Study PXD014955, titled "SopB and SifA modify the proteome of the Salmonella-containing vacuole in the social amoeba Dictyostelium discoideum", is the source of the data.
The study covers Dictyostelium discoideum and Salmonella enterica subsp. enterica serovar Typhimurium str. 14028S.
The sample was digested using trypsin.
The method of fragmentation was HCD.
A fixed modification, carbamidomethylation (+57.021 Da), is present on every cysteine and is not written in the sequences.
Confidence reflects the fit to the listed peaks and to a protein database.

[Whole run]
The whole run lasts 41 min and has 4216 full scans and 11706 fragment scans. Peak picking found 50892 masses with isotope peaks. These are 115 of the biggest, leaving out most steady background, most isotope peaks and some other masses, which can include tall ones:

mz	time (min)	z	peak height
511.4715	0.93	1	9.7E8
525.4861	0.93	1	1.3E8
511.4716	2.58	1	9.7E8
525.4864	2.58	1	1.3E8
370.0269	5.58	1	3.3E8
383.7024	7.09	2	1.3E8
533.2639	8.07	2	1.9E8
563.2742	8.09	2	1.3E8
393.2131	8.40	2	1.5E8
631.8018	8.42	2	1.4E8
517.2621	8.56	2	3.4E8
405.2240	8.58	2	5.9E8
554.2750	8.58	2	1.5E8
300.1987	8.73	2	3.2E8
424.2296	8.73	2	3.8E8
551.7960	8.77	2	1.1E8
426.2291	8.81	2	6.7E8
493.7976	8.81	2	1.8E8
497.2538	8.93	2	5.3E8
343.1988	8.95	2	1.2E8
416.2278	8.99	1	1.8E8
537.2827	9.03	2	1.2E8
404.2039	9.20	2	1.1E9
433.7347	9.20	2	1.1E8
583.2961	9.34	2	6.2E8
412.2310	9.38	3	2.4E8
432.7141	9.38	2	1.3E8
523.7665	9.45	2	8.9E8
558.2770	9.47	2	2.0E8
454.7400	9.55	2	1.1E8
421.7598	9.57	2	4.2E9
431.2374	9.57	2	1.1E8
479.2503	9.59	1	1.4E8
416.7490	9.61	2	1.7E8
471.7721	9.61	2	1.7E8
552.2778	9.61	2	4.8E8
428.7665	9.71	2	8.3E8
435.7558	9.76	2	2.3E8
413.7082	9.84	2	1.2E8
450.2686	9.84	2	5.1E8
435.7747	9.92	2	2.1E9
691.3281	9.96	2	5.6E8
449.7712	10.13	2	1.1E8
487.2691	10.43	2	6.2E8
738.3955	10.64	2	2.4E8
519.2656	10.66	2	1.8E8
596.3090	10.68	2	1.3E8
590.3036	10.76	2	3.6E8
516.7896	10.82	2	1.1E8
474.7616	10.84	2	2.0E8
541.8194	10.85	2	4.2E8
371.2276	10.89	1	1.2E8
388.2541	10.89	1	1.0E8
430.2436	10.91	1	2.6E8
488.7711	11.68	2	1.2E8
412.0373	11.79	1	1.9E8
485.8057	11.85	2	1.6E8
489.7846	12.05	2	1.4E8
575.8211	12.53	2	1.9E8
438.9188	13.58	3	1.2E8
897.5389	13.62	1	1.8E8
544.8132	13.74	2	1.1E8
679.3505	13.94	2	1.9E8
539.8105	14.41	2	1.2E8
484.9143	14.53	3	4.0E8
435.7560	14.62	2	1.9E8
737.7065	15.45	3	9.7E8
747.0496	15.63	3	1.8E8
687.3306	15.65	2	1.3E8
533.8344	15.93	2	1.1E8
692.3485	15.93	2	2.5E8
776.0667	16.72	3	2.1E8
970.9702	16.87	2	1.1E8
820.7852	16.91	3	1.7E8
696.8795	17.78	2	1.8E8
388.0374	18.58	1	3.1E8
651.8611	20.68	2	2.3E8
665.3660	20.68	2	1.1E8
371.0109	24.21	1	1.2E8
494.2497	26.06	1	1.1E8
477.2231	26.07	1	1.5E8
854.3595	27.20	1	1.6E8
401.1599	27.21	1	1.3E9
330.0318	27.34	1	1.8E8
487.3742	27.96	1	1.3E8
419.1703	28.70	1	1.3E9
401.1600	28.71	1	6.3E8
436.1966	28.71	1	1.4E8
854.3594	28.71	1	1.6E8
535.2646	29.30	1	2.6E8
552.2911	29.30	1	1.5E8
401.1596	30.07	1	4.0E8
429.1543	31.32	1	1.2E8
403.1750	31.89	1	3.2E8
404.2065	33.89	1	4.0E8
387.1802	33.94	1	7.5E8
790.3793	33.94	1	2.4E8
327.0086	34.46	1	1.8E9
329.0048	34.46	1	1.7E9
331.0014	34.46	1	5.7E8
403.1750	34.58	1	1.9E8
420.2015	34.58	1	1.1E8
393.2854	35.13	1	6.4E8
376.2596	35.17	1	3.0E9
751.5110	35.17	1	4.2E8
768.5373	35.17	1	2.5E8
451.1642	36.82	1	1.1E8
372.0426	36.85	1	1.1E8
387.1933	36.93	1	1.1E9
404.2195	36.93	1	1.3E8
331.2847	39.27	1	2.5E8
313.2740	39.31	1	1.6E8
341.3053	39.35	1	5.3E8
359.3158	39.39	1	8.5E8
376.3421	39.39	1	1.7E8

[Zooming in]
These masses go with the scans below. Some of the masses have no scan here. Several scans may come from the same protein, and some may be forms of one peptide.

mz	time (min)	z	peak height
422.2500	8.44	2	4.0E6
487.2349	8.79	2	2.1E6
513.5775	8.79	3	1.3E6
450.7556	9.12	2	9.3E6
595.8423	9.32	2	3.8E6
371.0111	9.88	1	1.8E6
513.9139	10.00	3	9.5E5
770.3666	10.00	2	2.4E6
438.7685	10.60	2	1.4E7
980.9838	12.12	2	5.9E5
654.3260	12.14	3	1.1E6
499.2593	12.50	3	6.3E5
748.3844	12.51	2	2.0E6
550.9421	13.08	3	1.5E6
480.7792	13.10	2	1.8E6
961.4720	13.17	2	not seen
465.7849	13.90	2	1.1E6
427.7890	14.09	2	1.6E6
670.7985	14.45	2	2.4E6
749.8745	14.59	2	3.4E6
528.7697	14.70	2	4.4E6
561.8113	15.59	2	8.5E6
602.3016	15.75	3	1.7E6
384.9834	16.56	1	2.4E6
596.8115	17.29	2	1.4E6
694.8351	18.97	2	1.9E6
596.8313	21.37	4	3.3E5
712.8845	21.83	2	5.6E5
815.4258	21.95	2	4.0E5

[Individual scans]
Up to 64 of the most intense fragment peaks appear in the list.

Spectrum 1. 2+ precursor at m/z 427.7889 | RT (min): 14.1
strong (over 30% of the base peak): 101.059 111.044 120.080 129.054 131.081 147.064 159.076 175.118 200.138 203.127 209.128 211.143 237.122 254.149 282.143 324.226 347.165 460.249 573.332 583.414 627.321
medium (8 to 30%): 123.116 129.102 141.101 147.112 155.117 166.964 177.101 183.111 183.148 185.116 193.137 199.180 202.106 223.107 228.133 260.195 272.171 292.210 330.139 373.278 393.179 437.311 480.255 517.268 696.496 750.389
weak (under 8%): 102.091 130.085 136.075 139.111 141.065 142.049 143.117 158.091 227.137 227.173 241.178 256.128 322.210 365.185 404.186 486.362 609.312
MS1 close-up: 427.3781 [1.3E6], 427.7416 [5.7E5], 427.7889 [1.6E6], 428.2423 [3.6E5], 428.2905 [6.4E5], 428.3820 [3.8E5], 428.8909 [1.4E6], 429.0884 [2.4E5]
Proposed sequence: SALPIILK
Chance of being right: 0.99
From: Probable ATP-dependent RNA helicase ddx3 (ddx3, Q54QS3)
Labelled peaks:
129.102	y1-H2O
130.085	y1-NH3
131.081	a2
141.065	b2-H2O
147.112	y1
159.076	b2
254.149	b3-H2O
260.195	y2
292.210	y5(2+)
373.278	y3
486.362	y4
583.414	y5
696.496	y6

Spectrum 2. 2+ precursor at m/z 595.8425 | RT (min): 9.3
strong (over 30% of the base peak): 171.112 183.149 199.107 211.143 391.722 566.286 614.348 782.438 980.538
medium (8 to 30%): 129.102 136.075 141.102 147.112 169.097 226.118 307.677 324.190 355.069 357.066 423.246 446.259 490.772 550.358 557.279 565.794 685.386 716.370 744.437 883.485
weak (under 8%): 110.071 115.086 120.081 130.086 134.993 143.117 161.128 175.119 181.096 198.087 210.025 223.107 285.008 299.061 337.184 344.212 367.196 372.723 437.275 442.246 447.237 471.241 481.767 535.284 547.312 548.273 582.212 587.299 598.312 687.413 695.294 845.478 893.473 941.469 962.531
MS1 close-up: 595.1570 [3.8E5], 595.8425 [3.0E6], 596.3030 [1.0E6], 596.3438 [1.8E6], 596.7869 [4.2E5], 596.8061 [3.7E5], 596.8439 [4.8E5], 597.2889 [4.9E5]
Proposed sequence: PLPTPAPAPTTK
Chance of being right: 0.99
From: SH3 domain-containing protein (DDB_G0288895, Q54IA6)
Labelled peaks:
129.102	y1-H2O
130.086	y1-NH3
141.102	internal PA-CO
147.112	y1
169.097	internal PA
171.112	internal PT-CO
181.096	internal PT-H2O
183.149	a2
199.107	internal PT
211.143	b2
307.677	y6(2+)
337.184	internal PAPA
367.196	internal PTPA
391.722	y8(2+)
442.246	y9(2+)
446.259	y4
481.767	y10-H2O(2+)
490.772	y10(2+)
535.284	internal PTPAPA
547.312	y11(2+)
614.348	y6
685.386	y7
782.438	y8
883.485	y9
962.531	y10-H2O
980.538	y10

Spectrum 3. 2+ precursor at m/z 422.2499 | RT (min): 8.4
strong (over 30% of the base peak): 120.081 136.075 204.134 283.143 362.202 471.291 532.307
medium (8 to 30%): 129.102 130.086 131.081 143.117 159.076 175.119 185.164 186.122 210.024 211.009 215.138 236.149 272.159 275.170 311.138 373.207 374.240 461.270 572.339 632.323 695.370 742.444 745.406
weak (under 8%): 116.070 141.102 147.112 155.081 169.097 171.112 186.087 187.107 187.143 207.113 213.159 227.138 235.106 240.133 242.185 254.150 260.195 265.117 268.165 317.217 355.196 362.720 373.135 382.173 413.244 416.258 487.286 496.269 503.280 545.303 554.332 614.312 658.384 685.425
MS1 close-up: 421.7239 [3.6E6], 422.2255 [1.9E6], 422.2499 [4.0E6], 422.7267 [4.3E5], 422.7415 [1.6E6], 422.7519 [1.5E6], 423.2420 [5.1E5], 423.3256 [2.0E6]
Proposed sequence: TGITPNIK
Chance of being right: 0.99
From: Helix-turn-helix domain-containing protein (DTU87_24775, A0A3Y0NYH2, Salmonella enterica)
Labelled peaks:
129.102	y1-H2O
130.086	y1-NH3
131.081	a2
147.112	y1
159.076	b2
236.149	y4(2+)
242.185	y2-H2O
254.150	b3-H2O
260.195	y2
272.159	b3
355.196	b4-H2O
362.720	y7-H2O(2+)
373.207	b4
374.240	y3
413.244	precursor-H2O(2+)
471.291	y4
554.332	y5-H2O
572.339	y5
685.425	y6
742.444	y7

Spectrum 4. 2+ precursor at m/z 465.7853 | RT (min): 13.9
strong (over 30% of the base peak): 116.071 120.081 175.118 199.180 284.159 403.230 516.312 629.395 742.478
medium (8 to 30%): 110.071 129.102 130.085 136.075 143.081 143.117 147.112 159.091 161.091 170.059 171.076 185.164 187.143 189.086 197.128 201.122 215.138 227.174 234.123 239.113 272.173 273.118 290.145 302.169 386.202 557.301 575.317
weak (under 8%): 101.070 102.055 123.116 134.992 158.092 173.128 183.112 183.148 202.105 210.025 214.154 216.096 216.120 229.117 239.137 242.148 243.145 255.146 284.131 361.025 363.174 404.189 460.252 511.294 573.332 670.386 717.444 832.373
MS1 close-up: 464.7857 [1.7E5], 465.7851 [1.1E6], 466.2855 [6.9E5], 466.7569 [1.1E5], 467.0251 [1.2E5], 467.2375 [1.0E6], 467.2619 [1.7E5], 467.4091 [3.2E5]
Proposed sequence: STLLILDR
Chance of being right: 0.99
From: Protein transport protein sec1 (sec1, Q54QC8)
Labelled peaks:
158.092	y1-NH3
161.091	a2
171.076	b2-H2O
175.118	y1
187.143	internal TL-CO
189.086	b2
197.128	internal TL-H2O
199.180	internal LL-CO
201.122	internal LD-CO
215.138	internal TL
227.174	internal LL
229.117	internal LD
273.118	y2-NH3
284.159	b3-H2O
290.145	y2
302.169	b3
386.202	y3-NH3
403.230	y3
516.312	y4
629.395	y5
742.478	y6

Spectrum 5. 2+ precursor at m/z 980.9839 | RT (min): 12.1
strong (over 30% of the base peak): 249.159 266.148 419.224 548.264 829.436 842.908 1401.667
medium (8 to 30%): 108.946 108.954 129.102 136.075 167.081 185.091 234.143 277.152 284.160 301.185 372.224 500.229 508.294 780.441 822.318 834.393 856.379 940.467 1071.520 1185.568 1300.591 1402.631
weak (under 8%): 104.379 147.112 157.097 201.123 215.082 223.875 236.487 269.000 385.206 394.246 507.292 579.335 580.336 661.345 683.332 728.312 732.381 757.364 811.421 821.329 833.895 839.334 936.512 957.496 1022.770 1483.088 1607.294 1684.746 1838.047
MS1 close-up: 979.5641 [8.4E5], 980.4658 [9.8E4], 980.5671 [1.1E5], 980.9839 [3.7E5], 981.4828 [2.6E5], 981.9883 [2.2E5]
Proposed sequence: YLPSVTDNNQPALEGQSK
Chance of being right: 0.99
From: Protein SCAR (scrA, Q54NF8)
Labelled peaks:
129.102	y1-H2O
136.075	Imm-Y
147.112	y1
157.097	internal PS-CO
167.081	internal PS-H2O
185.091	internal PS
201.123	internal VT
234.143	y2
249.159	a2
266.148	internal PSV-H2O
277.152	b2
284.160	internal PSV
385.206	internal PSVT
419.224	y4
500.229	internal PSVTD
548.264	y5
661.345	b6
732.381	y7
811.421	y8-H2O
829.436	y8
833.895	y16-H2O(2+)
834.393	y16-NH3(2+)
842.908	y16(2+)
940.467	y9-NH3
957.496	y9
1071.520	y10
1185.568	y11
1300.591	y12
1401.667	y13

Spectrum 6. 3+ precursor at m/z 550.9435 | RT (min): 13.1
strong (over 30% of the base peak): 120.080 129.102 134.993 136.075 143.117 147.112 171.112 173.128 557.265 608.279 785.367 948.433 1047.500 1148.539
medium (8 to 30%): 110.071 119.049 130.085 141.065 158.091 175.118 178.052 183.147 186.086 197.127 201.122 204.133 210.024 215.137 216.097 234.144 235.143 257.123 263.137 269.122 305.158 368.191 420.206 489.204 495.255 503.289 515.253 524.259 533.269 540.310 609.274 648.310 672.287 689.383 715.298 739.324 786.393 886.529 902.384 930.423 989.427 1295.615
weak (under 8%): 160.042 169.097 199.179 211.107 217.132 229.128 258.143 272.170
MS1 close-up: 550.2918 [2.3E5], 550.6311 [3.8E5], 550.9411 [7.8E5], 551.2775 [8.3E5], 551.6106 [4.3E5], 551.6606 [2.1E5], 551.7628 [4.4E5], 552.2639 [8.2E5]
Proposed sequence: VAGGAFTVYLDHGESK
Chance of being right: 0.99
From: alpha-amylase (amyA, Q54TS5)
Labelled peaks:
110.071	Imm-H
120.080	Imm-F
129.102	y1-H2O
130.085	y1-NH3
136.075	Imm-Y
143.117	a2
147.112	y1
171.112	b2
173.128	internal TV-CO
186.086	internal AGG
201.122	internal TV
234.144	y2
235.143	internal VY-CO
257.123	internal AGGA
263.137	internal VY
420.206	y4
515.253	y9-H2O(2+)
524.259	y9(2+)
557.265	y5
648.310	y11(2+)
672.287	y6
785.367	y7
930.423	y8-H2O
948.433	y8
1047.500	y9
1148.539	y10
1295.615	y11

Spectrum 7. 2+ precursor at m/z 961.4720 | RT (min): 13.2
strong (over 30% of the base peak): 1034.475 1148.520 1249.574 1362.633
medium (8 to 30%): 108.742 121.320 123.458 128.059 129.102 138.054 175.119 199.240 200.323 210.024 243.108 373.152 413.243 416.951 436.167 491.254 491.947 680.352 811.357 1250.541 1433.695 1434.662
Proposed sequence: GNAFVALTNGGSNEVQTSR
Chance of being right: 0.90
From: alpha-amylase (amyA, Q54TS5)
Labelled peaks:
175.119	y1
243.108	b3
373.152	b4-NH3
491.254	y4
1034.475	y10
1148.520	y11
1249.574	y12
1433.695	y14

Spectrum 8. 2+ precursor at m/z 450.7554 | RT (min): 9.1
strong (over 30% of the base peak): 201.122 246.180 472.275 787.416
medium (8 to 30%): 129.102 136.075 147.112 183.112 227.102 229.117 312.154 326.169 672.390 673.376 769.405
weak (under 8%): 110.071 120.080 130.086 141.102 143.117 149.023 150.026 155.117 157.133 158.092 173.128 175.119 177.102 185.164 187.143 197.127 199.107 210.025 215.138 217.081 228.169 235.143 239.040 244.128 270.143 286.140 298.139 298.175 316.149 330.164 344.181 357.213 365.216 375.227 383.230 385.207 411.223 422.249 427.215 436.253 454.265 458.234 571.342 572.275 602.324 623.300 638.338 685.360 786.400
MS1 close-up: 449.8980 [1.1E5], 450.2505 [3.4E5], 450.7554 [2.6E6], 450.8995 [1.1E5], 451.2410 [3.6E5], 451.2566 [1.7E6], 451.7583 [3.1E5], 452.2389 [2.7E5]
Proposed sequence: IDTVPEVK
Chance of being right: 0.99
From: alpha-amylase (amyA, Q54TS5)
Labelled peaks:
129.102	y1-H2O
130.086	y1-NH3
147.112	y1
197.127	internal VP
199.107	internal PE-CO
201.122	a2
217.081	internal DT
227.102	internal PE
228.169	y2-H2O
229.117	b2
246.180	y2
298.139	internal DTV-H2O
298.175	internal TVP
312.154	b3-H2O
316.149	internal DTV
326.169	internal VPE
330.164	b3
357.213	y3-H2O
375.227	y3
385.207	y7-H2O(2+)
411.223	b4-H2O
427.215	internal TVPE
454.265	y4-H2O
472.275	y4
571.342	y5
672.390	y6
769.405	y7-H2O
787.416	y7

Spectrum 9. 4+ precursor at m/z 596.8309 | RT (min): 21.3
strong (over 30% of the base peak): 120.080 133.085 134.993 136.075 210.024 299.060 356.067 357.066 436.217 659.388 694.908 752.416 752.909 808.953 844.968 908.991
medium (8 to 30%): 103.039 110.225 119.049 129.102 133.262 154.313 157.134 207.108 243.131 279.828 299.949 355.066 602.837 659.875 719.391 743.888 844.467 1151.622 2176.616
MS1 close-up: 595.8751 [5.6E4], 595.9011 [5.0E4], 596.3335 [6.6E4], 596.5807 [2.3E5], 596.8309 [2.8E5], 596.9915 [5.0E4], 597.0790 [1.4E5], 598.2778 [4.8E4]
Proposed sequence: KAGQELRPILQPIDEYEKQK picked at isotope +1
Chance of being right: 0.30
From: Probable UDP-glucose:glycoprotein glucosyltransferase A (ggtA, Q8T191), if the peptide is right
Labelled peaks:
120.080	b3-H2O(2+)
129.102	y1-H2O
136.075	Imm-Y
743.888	y12-NH3(2+)
752.416	y12(2+)
844.968	b15(2+)

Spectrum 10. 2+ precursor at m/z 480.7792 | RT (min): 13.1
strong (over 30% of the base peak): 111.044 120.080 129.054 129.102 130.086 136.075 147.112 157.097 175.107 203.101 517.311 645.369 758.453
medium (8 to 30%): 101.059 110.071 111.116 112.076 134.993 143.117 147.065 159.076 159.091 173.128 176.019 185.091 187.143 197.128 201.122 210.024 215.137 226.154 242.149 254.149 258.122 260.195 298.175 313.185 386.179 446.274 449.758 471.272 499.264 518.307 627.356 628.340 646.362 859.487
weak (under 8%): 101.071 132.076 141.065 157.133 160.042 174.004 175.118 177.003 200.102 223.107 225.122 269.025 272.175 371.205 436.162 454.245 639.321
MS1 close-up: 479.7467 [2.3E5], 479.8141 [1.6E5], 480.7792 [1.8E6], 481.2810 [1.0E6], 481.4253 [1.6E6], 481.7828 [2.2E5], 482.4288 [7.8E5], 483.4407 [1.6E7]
Proposed sequence: TTLQAWIK
Chance of being right: 0.99
From: alpha-amylase (amyA, Q54TS5)
Labelled peaks:
101.071	Imm-Q
129.102	y1-H2O
130.086	y1-NH3
147.112	y1
159.091	Imm-W
175.107	a2
185.091	b2-H2O
187.143	internal TL-CO
197.128	internal TL-H2O
200.102	internal QA
203.101	b2
215.137	internal TL
242.149	internal LQ
258.122	internal AW
260.195	y2
298.175	b3-H2O
313.185	internal LQA
371.205	internal AWI
386.179	internal QAW
446.274	y3
499.264	internal LQAW
517.311	y4
628.340	y5-NH3
645.369	y5
758.453	y6

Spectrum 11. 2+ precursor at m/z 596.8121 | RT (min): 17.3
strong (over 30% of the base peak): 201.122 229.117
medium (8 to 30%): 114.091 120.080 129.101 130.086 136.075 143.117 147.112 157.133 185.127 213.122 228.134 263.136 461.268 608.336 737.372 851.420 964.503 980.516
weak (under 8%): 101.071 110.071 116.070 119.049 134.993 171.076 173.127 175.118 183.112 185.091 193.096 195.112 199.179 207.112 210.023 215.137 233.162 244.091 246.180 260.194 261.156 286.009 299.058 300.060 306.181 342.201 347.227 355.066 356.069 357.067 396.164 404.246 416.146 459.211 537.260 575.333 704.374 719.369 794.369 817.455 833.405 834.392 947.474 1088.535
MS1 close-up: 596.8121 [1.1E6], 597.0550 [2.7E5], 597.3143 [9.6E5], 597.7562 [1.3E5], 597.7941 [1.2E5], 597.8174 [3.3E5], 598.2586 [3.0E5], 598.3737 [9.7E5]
Proposed sequence: DILNEFGGSLK
Chance of being right: 0.99
From: Uncharacterized protein (DDB_G0279835, Q54W84)
Labelled peaks:
120.080	Imm-F
129.101	y1-H2O
130.086	y1-NH3
147.112	y1
201.122	a2
228.134	internal LN
229.117	b2
244.091	internal NE
260.194	y2
342.201	b3
347.227	y3
404.246	y4
461.268	y5
608.336	y6
719.369	y7-H2O
737.372	y7
833.405	y8-H2O
834.392	y8-NH3
851.420	y8
947.474	y9-NH3
964.503	y9

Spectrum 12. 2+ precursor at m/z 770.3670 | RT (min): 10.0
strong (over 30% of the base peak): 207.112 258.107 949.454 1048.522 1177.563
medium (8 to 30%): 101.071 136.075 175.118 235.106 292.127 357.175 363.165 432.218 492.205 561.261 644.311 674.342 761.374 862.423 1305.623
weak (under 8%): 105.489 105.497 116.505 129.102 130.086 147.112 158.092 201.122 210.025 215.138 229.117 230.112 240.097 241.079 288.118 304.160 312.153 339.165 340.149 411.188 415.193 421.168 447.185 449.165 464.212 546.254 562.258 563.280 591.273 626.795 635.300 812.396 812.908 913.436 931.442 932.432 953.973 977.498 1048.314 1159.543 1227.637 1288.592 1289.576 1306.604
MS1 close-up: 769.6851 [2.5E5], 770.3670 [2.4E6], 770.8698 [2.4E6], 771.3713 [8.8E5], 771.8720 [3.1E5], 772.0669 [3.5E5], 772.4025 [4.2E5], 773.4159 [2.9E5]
Proposed sequence: AYQEVSTSLEQER
Chance of being right: 0.99
From: SH3 domain-containing protein (DDB_G0288895, Q54IA6)
Labelled peaks:
101.071	Imm-Q
136.075	Imm-Y
158.092	y1-NH3
175.118	y1
201.122	internal SL
207.112	a2
229.117	internal EV
230.112	internal QE-CO
235.106	b2
240.097	internal QE-H2O
258.107	internal QE
292.127	internal YQ
304.160	y2
339.165	internal QEV-H2O
357.175	internal QEV
363.165	b3
415.193	y3-NH3
421.168	internal YQE
432.218	y3
464.212	a4
492.205	b4
561.261	y4
563.280	a5
591.273	b5
644.311	y11-H2O(2+)
674.342	y5
761.374	y6
862.423	y7
931.442	y8-H2O
932.432	y8-NH3
949.454	y8
1048.522	y9
1159.543	y10-H2O
1177.563	y10
1288.592	y11-NH3
1305.623	y11

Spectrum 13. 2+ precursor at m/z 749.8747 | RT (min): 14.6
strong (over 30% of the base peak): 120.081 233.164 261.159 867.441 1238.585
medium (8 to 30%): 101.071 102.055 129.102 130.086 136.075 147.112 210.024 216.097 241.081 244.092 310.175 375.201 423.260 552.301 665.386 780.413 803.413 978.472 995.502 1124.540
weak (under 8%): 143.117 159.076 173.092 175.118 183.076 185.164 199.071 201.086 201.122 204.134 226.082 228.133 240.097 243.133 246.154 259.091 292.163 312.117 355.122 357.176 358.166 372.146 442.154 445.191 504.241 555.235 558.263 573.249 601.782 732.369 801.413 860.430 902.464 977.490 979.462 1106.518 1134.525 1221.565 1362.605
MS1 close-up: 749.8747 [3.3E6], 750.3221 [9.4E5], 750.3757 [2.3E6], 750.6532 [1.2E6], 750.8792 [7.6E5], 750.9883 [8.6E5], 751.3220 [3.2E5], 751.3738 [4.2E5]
Proposed sequence: FLNEQSDIELYK
Chance of being right: 0.99
From: alpha-amylase (amyA, Q54TS5)
Labelled peaks:
101.071	Imm-Q
102.055	Imm-E
120.081	Imm-F
129.102	y1-H2O
130.086	y1-NH3
136.075	Imm-Y
147.112	y1
216.097	internal QS
226.082	internal NE-H2O
228.133	internal LN
233.164	a2
243.133	internal IE
244.092	internal NE
261.159	b2
292.163	y2-H2O
310.175	y2
357.176	internal LNE
375.201	b3
423.260	y3
445.191	internal SDIE
504.241	b4
552.301	y4
665.386	y5
780.413	y6
867.441	y7
977.490	y8-H2O
978.472	y8-NH3
995.502	y8
1124.540	y9
1221.565	y10-NH3
1238.585	y10

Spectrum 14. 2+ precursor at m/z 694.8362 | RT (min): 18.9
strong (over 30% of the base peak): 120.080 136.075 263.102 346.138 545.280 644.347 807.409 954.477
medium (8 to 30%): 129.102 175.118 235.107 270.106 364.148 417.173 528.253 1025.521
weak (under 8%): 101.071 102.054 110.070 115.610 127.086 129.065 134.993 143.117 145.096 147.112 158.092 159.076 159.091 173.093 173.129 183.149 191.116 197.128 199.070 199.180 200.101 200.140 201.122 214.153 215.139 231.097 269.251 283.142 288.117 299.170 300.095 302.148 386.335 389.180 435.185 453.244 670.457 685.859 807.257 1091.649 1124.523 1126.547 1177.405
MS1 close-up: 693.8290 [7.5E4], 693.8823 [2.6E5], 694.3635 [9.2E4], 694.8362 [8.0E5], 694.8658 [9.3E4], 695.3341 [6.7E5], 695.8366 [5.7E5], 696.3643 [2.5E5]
Proposed sequence: FDTAFYVPSWR
Chance of being right: 0.99
From: Probable acid phosphatase DDB_G0284755 (DDB_G0284755, Q54P71)
Labelled peaks:
120.080	Imm-F
136.075	Imm-Y
145.096	internal TA-CO
158.092	y1-NH3
159.091	Imm-W
173.093	internal TA
175.118	y1
197.128	internal VP
235.107	a2
263.102	b2
270.106	internal DTA-H2O
288.117	internal DTA
346.138	b3-H2O
364.148	b3
417.173	b4-H2O
435.185	b4
528.253	y4-NH3
545.280	y4
644.347	y5
807.409	y6
954.477	y7
1025.521	y8

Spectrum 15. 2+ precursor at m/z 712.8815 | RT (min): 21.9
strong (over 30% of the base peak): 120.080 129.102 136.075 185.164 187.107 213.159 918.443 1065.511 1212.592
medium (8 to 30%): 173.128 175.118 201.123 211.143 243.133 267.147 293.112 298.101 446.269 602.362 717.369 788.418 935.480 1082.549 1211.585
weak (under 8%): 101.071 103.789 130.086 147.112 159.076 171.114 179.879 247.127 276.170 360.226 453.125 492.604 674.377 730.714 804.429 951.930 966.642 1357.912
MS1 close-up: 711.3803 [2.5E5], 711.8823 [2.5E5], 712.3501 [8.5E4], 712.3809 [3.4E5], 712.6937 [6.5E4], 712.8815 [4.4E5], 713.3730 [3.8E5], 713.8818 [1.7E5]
Proposed sequence: VIEFFADLINSR picked at isotope +1
Chance of being right: 0.99
From: Uncharacterized protein (DDB_G0268044, Q55FM2)
Labelled peaks:
120.080	Imm-F
175.118	y1
185.164	a2
213.159	b2
243.133	internal IE
602.362	y5
717.369	y6
788.418	y7
918.443	y8-NH3
935.480	b8
1065.511	y9-NH3
1082.549	y9
1211.585	y10
1212.592	y10 isotope

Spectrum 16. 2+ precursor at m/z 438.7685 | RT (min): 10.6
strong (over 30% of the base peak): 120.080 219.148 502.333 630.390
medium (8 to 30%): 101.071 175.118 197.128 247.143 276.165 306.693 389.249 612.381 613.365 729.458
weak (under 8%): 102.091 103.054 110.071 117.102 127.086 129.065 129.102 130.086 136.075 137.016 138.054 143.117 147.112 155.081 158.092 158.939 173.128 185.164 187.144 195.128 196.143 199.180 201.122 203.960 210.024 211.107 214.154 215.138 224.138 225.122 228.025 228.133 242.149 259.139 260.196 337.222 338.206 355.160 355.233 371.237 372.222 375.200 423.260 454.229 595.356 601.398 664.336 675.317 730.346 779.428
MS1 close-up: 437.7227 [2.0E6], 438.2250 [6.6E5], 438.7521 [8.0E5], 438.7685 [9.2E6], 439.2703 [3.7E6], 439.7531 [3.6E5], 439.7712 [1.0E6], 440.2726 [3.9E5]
Proposed sequence: FVQIITR
Chance of being right: 0.98
From: Probable acid phosphatase DDB_G0284755 (DDB_G0284755, Q54P71)
Labelled peaks:
101.071	Imm-Q
120.080	Imm-F
158.092	y1-NH3
175.118	y1
187.144	internal IT-CO
197.128	internal IT-H2O
214.154	internal QI-CO
215.138	internal IT
219.148	a2
228.133	internal VQ
242.149	internal QI
247.143	b2
259.139	y2-NH3
276.165	y2
306.693	y5-H2O(2+)
355.233	internal QII
371.237	y3-H2O
372.222	y3-NH3
375.200	b3
389.249	y3
502.333	y4
612.381	y5-H2O
613.365	y5-NH3
630.390	y5
729.458	y6

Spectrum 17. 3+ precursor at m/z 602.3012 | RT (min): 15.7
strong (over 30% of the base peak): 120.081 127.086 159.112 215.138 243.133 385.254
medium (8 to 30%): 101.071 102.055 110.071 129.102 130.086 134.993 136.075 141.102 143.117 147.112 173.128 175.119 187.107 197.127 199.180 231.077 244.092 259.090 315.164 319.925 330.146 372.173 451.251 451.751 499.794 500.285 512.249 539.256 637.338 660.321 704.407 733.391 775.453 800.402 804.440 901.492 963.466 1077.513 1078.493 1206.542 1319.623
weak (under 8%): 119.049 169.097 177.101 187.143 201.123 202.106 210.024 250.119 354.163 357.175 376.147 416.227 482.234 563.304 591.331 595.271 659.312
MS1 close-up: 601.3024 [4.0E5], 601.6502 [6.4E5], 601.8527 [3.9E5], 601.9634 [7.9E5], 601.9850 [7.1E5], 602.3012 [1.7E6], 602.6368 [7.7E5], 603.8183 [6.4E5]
Proposed sequence: IEEILENYYHDPLR picked at isotope +1
Chance of being right: 0.99
From: SH3 domain-containing protein (DDB_G0288895, Q54IA6)
Labelled peaks:
102.055	Imm-E
110.071	Imm-H
136.075	Imm-Y
175.119	y1
215.138	a2
243.133	b2
244.092	internal EN
259.090	internal EE
354.163	b3-H2O
357.175	internal LEN
372.173	b3
385.254	y3
482.234	y7(2+)
500.285	y4
539.256	y8(2+)
595.271	y9-NH3(2+)
637.338	y5
660.321	y10(2+)
800.402	y6
963.466	y7
1077.513	y8
1206.542	y9
1319.623	y10

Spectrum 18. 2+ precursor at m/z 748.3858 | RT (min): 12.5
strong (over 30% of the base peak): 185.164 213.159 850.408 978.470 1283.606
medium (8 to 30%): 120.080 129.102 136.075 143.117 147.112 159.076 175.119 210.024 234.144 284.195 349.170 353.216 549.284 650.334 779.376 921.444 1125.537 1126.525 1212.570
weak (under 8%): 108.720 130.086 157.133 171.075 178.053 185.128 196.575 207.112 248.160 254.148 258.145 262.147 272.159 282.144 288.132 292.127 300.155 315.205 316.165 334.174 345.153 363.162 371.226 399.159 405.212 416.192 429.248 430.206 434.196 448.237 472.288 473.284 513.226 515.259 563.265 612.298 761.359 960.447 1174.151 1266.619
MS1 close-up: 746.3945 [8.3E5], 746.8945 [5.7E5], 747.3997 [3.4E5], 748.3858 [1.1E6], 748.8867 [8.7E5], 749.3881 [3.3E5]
Proposed sequence: VLASFGAAETTVDSK
Chance of being right: 0.99
From: SH3 domain-containing protein (DDB_G0288895, Q54IA6)
Labelled peaks:
120.080	Imm-F
129.102	y1-H2O
130.086	y1-NH3
147.112	y1
157.133	internal LA-CO
159.076	internal AS
185.128	internal LA
185.164	a2
213.159	b2
234.144	y2
254.148	internal LAS-H2O
272.159	internal LAS
284.195	b3
292.127	internal SFG
349.170	y3
353.216	b4-H2O
363.162	internal ASFG
371.226	b4
448.237	y4
549.284	y5
563.265	y11(2+)
650.334	y6
761.359	y7-H2O
779.376	y7
850.408	y8
921.444	y9
960.447	y10-H2O
978.470	y10
1125.537	y11
1212.570	y12
1283.606	y13

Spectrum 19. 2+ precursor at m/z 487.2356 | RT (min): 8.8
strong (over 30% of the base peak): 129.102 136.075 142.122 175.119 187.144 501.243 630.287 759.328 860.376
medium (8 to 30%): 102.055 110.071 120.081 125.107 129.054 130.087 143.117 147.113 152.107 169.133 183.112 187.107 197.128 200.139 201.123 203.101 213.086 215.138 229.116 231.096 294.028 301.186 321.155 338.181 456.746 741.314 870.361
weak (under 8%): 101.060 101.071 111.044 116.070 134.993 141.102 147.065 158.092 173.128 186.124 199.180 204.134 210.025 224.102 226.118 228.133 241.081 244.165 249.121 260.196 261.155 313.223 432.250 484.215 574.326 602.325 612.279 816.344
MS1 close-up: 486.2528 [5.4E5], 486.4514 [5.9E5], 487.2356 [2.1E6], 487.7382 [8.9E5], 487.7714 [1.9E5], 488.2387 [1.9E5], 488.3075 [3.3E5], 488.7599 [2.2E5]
Proposed sequence: LTEEYYR
Chance of being right: 0.99
From: Actin-like protein 6A (arpD, Q54UQ7)
Labelled peaks:
102.055	Imm-E
136.075	Imm-Y
158.092	y1-NH3
175.119	y1
187.144	a2
197.128	b2-H2O
203.101	internal TE-CO
213.086	internal TE-H2O
215.138	b2
231.096	internal TE
321.155	y2-NH3
338.181	y2
484.215	y3-NH3
501.243	y3
612.279	y4-H2O
630.287	y4
741.314	y5-H2O
759.328	y5
860.376	y6

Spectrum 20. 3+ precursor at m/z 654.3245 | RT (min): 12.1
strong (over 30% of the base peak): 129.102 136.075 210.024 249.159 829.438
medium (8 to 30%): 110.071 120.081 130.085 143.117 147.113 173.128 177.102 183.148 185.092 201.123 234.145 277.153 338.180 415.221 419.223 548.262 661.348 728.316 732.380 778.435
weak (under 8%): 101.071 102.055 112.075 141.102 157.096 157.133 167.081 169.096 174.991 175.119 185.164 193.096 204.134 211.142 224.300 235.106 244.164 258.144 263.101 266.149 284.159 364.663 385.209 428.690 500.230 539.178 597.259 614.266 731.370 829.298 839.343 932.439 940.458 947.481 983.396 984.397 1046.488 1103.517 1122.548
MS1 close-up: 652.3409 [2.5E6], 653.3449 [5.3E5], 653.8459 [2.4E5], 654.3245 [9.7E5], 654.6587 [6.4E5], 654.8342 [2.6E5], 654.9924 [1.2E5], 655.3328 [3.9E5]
The same neutral mass as scan 5, in a different charge state and at about the same time. The peaks in common include scan 5's b2, b6, y1, y2, y4, y5, y7 and y8.
Proposed sequence: YLPSVTDNNQPALEGQSK
Chance of being right: 0.90
From: Protein SCAR (scrA, Q54NF8)
Labelled peaks:
101.071	Imm-Q
102.055	Imm-E
129.102	y1-H2O
130.085	y1-NH3
136.075	Imm-Y
141.102	internal PA-CO
147.113	y1
157.096	internal PS-CO
167.081	internal PS-H2O
169.096	internal PA
173.128	internal VT-CO
183.148	internal LP-CO
185.092	internal PS
201.123	internal VT
211.142	internal LP
234.145	y2
249.159	a2
266.149	internal PSV-H2O
277.153	b2
284.159	internal PSV
385.209	internal PSVT
415.221	y8(2+)
419.223	y4
500.230	internal PSVTD
548.262	y5
661.348	b6
732.380	y7
829.438	y8
940.458	y9-NH3

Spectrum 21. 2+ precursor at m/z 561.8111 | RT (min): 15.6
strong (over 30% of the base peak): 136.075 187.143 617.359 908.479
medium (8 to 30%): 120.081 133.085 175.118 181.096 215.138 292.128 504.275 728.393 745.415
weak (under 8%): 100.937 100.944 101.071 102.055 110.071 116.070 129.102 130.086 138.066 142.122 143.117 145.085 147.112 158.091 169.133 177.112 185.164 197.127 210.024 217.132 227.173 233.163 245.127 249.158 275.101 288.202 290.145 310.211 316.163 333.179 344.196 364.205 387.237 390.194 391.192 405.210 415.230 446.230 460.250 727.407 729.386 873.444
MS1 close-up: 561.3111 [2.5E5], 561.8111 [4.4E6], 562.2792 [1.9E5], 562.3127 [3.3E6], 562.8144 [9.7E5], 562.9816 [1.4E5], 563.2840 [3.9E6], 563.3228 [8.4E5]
Proposed sequence: TIYQLLTDR
Chance of being right: 0.99
From: alpha-amylase (amyA, Q54TS5)
Labelled peaks:
101.071	Imm-Q
136.075	Imm-Y
158.091	y1-NH3
175.118	y1
187.143	a2
197.127	b2-H2O
215.138	b2
227.173	internal LL
290.145	y2
292.128	internal YQ
364.205	y6-H2O(2+)
391.192	y3
405.210	internal IYQ
446.230	y7-NH3(2+)
504.275	y4
617.359	y5
727.407	y6-H2O
728.393	y6-NH3
745.415	y6
908.479	y7

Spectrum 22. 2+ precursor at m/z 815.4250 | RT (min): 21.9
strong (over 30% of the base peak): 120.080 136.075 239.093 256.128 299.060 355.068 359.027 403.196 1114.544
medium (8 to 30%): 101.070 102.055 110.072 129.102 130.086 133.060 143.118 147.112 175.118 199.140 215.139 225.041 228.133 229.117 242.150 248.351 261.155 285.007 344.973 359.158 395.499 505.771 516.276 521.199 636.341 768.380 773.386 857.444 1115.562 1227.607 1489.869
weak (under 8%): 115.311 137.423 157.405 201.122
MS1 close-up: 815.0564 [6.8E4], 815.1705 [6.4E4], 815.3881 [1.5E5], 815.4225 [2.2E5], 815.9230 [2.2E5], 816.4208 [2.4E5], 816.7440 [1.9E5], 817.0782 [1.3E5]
Proposed sequence: [Formyl]-NLFINNLHFLDNK
Chance of being right: 0.85
From: Probable acid phosphatase DDB_G0284755 (DDB_G0284755, Q54P71)
Labelled peaks:
110.072	Imm-H
120.080	Imm-F
129.102	y1-H2O
130.086	y1-NH3
147.112	y1
201.122	internal LD-CO
228.133	a2
229.117	internal LD
256.128	b2
261.155	y2
359.158	y3-NH3
403.196	b3
516.276	b4
636.341	y5
773.386	y6
857.444	b7
1114.544	y9

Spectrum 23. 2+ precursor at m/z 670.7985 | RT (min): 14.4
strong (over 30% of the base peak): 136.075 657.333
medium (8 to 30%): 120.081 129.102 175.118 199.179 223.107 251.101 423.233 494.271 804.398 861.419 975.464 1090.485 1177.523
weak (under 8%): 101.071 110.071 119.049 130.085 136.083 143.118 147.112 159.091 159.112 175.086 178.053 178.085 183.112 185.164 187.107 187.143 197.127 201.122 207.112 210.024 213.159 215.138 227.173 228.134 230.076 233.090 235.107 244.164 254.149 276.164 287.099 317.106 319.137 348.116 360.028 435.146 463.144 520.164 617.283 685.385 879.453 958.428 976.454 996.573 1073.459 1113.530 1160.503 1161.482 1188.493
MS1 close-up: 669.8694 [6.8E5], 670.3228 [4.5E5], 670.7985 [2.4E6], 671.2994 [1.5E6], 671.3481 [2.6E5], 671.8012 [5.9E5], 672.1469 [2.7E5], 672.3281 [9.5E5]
Proposed sequence: YSDNGFYAFTR
Chance of being right: 0.99
From: alpha-amylase (amyA, Q54TS5)
Labelled peaks:
120.081	Imm-F
136.075	Imm-Y
175.118	y1
207.112	internal YA-CO
223.107	a2
230.076	internal DN
233.090	b2-H2O
235.107	internal YA
251.101	b2
276.164	y2
287.099	internal DNG
317.106	internal SDN
319.137	internal NGF
348.116	b3-H2O
423.233	y3
463.144	b4-NH3
494.271	y4
520.164	b5-NH3
657.333	y5
804.398	y6
861.419	y7
958.428	y8-NH3
975.464	y8
1073.459	y9-NH3
1090.485	y9
1160.503	y10-NH3
1177.523	y10

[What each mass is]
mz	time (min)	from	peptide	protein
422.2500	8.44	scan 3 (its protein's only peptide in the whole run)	TGITPNIK	Helix-turn-helix domain-containing protein (A0A3Y0NYH2) (rests on one peptide)
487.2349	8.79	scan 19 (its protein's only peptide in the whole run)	LTEEYYR	arpD (rests on one peptide)
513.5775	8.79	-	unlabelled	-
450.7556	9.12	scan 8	IDTVPEVK	amyA
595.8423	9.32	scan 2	PLPTPAPAPTTK	SH3 domain-containing protein (Q54IA6)
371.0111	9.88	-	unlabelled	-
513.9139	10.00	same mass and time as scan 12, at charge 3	AYQEVSTSLEQER	SH3 domain-containing protein (Q54IA6)
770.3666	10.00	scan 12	AYQEVSTSLEQER	SH3 domain-containing protein (Q54IA6)
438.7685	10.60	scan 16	FVQIITR	DDB_G0284755
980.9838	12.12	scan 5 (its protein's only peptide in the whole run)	YLPSVTDNNQPALEGQSK	scrA (rests on one peptide)
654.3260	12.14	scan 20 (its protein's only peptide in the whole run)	YLPSVTDNNQPALEGQSK	scrA (rests on one peptide)
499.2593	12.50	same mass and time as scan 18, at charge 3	VLASFGAAETTVDSK	SH3 domain-containing protein (Q54IA6)
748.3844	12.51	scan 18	VLASFGAAETTVDSK	SH3 domain-containing protein (Q54IA6)
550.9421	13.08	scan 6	VAGGAFTVYLDHGESK	amyA
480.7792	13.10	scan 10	TTLQAWIK	amyA
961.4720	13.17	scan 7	GNAFVALTNGGSNEVQTSR	amyA
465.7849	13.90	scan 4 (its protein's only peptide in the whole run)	STLLILDR	sec1 (rests on one peptide)
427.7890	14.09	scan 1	SALPIILK	ddx3
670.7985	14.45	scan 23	YSDNGFYAFTR	amyA
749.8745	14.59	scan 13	FLNEQSDIELYK	amyA
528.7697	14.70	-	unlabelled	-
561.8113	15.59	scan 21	TIYQLLTDR	amyA
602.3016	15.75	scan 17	IEEILENYYHDPLR picked at isotope +1	SH3 domain-containing protein (Q54IA6)
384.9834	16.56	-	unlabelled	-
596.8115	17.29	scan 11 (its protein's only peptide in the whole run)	DILNEFGGSLK	Uncharacterized protein (Q54W84) (rests on one peptide)
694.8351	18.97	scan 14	FDTAFYVPSWR	DDB_G0284755
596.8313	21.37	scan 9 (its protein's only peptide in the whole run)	KAGQELRPILQPIDEYEKQK picked at isotope +1 (only a guess)	ggtA, if the peptide is right (rests on one peptide)
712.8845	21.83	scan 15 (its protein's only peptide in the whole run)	VIEFFADLINSR picked at isotope +1	Uncharacterized protein (Q55FM2) (rests on one peptide)
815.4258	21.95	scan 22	[Formyl]-NLFINNLHFLDNK	DDB_G0284755

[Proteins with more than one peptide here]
- Scans 2, 12, 17 and 18: 4 peptides of SH3 domain-containing protein (DDB_G0288895, Q54IA6). These scans cover residues 22-36, 91-103, 106-119 and 401-412 of its 464 residues.
- Scans 6, 7, 8, 10, 13, 21 and 23: 7 peptides of alpha-amylase (amyA, Q54TS5). These scans cover residues 31-39, 196-203, 216-223, 311-322, 394-423 and 449-464 of its 470 residues.
- Scans 14, 16 and 22: 3 peptides of Probable acid phosphatase DDB_G0284755 (DDB_G0284755, Q54P71). These scans cover residues 87-93, 150-162 and 263-273 of its 473 residues.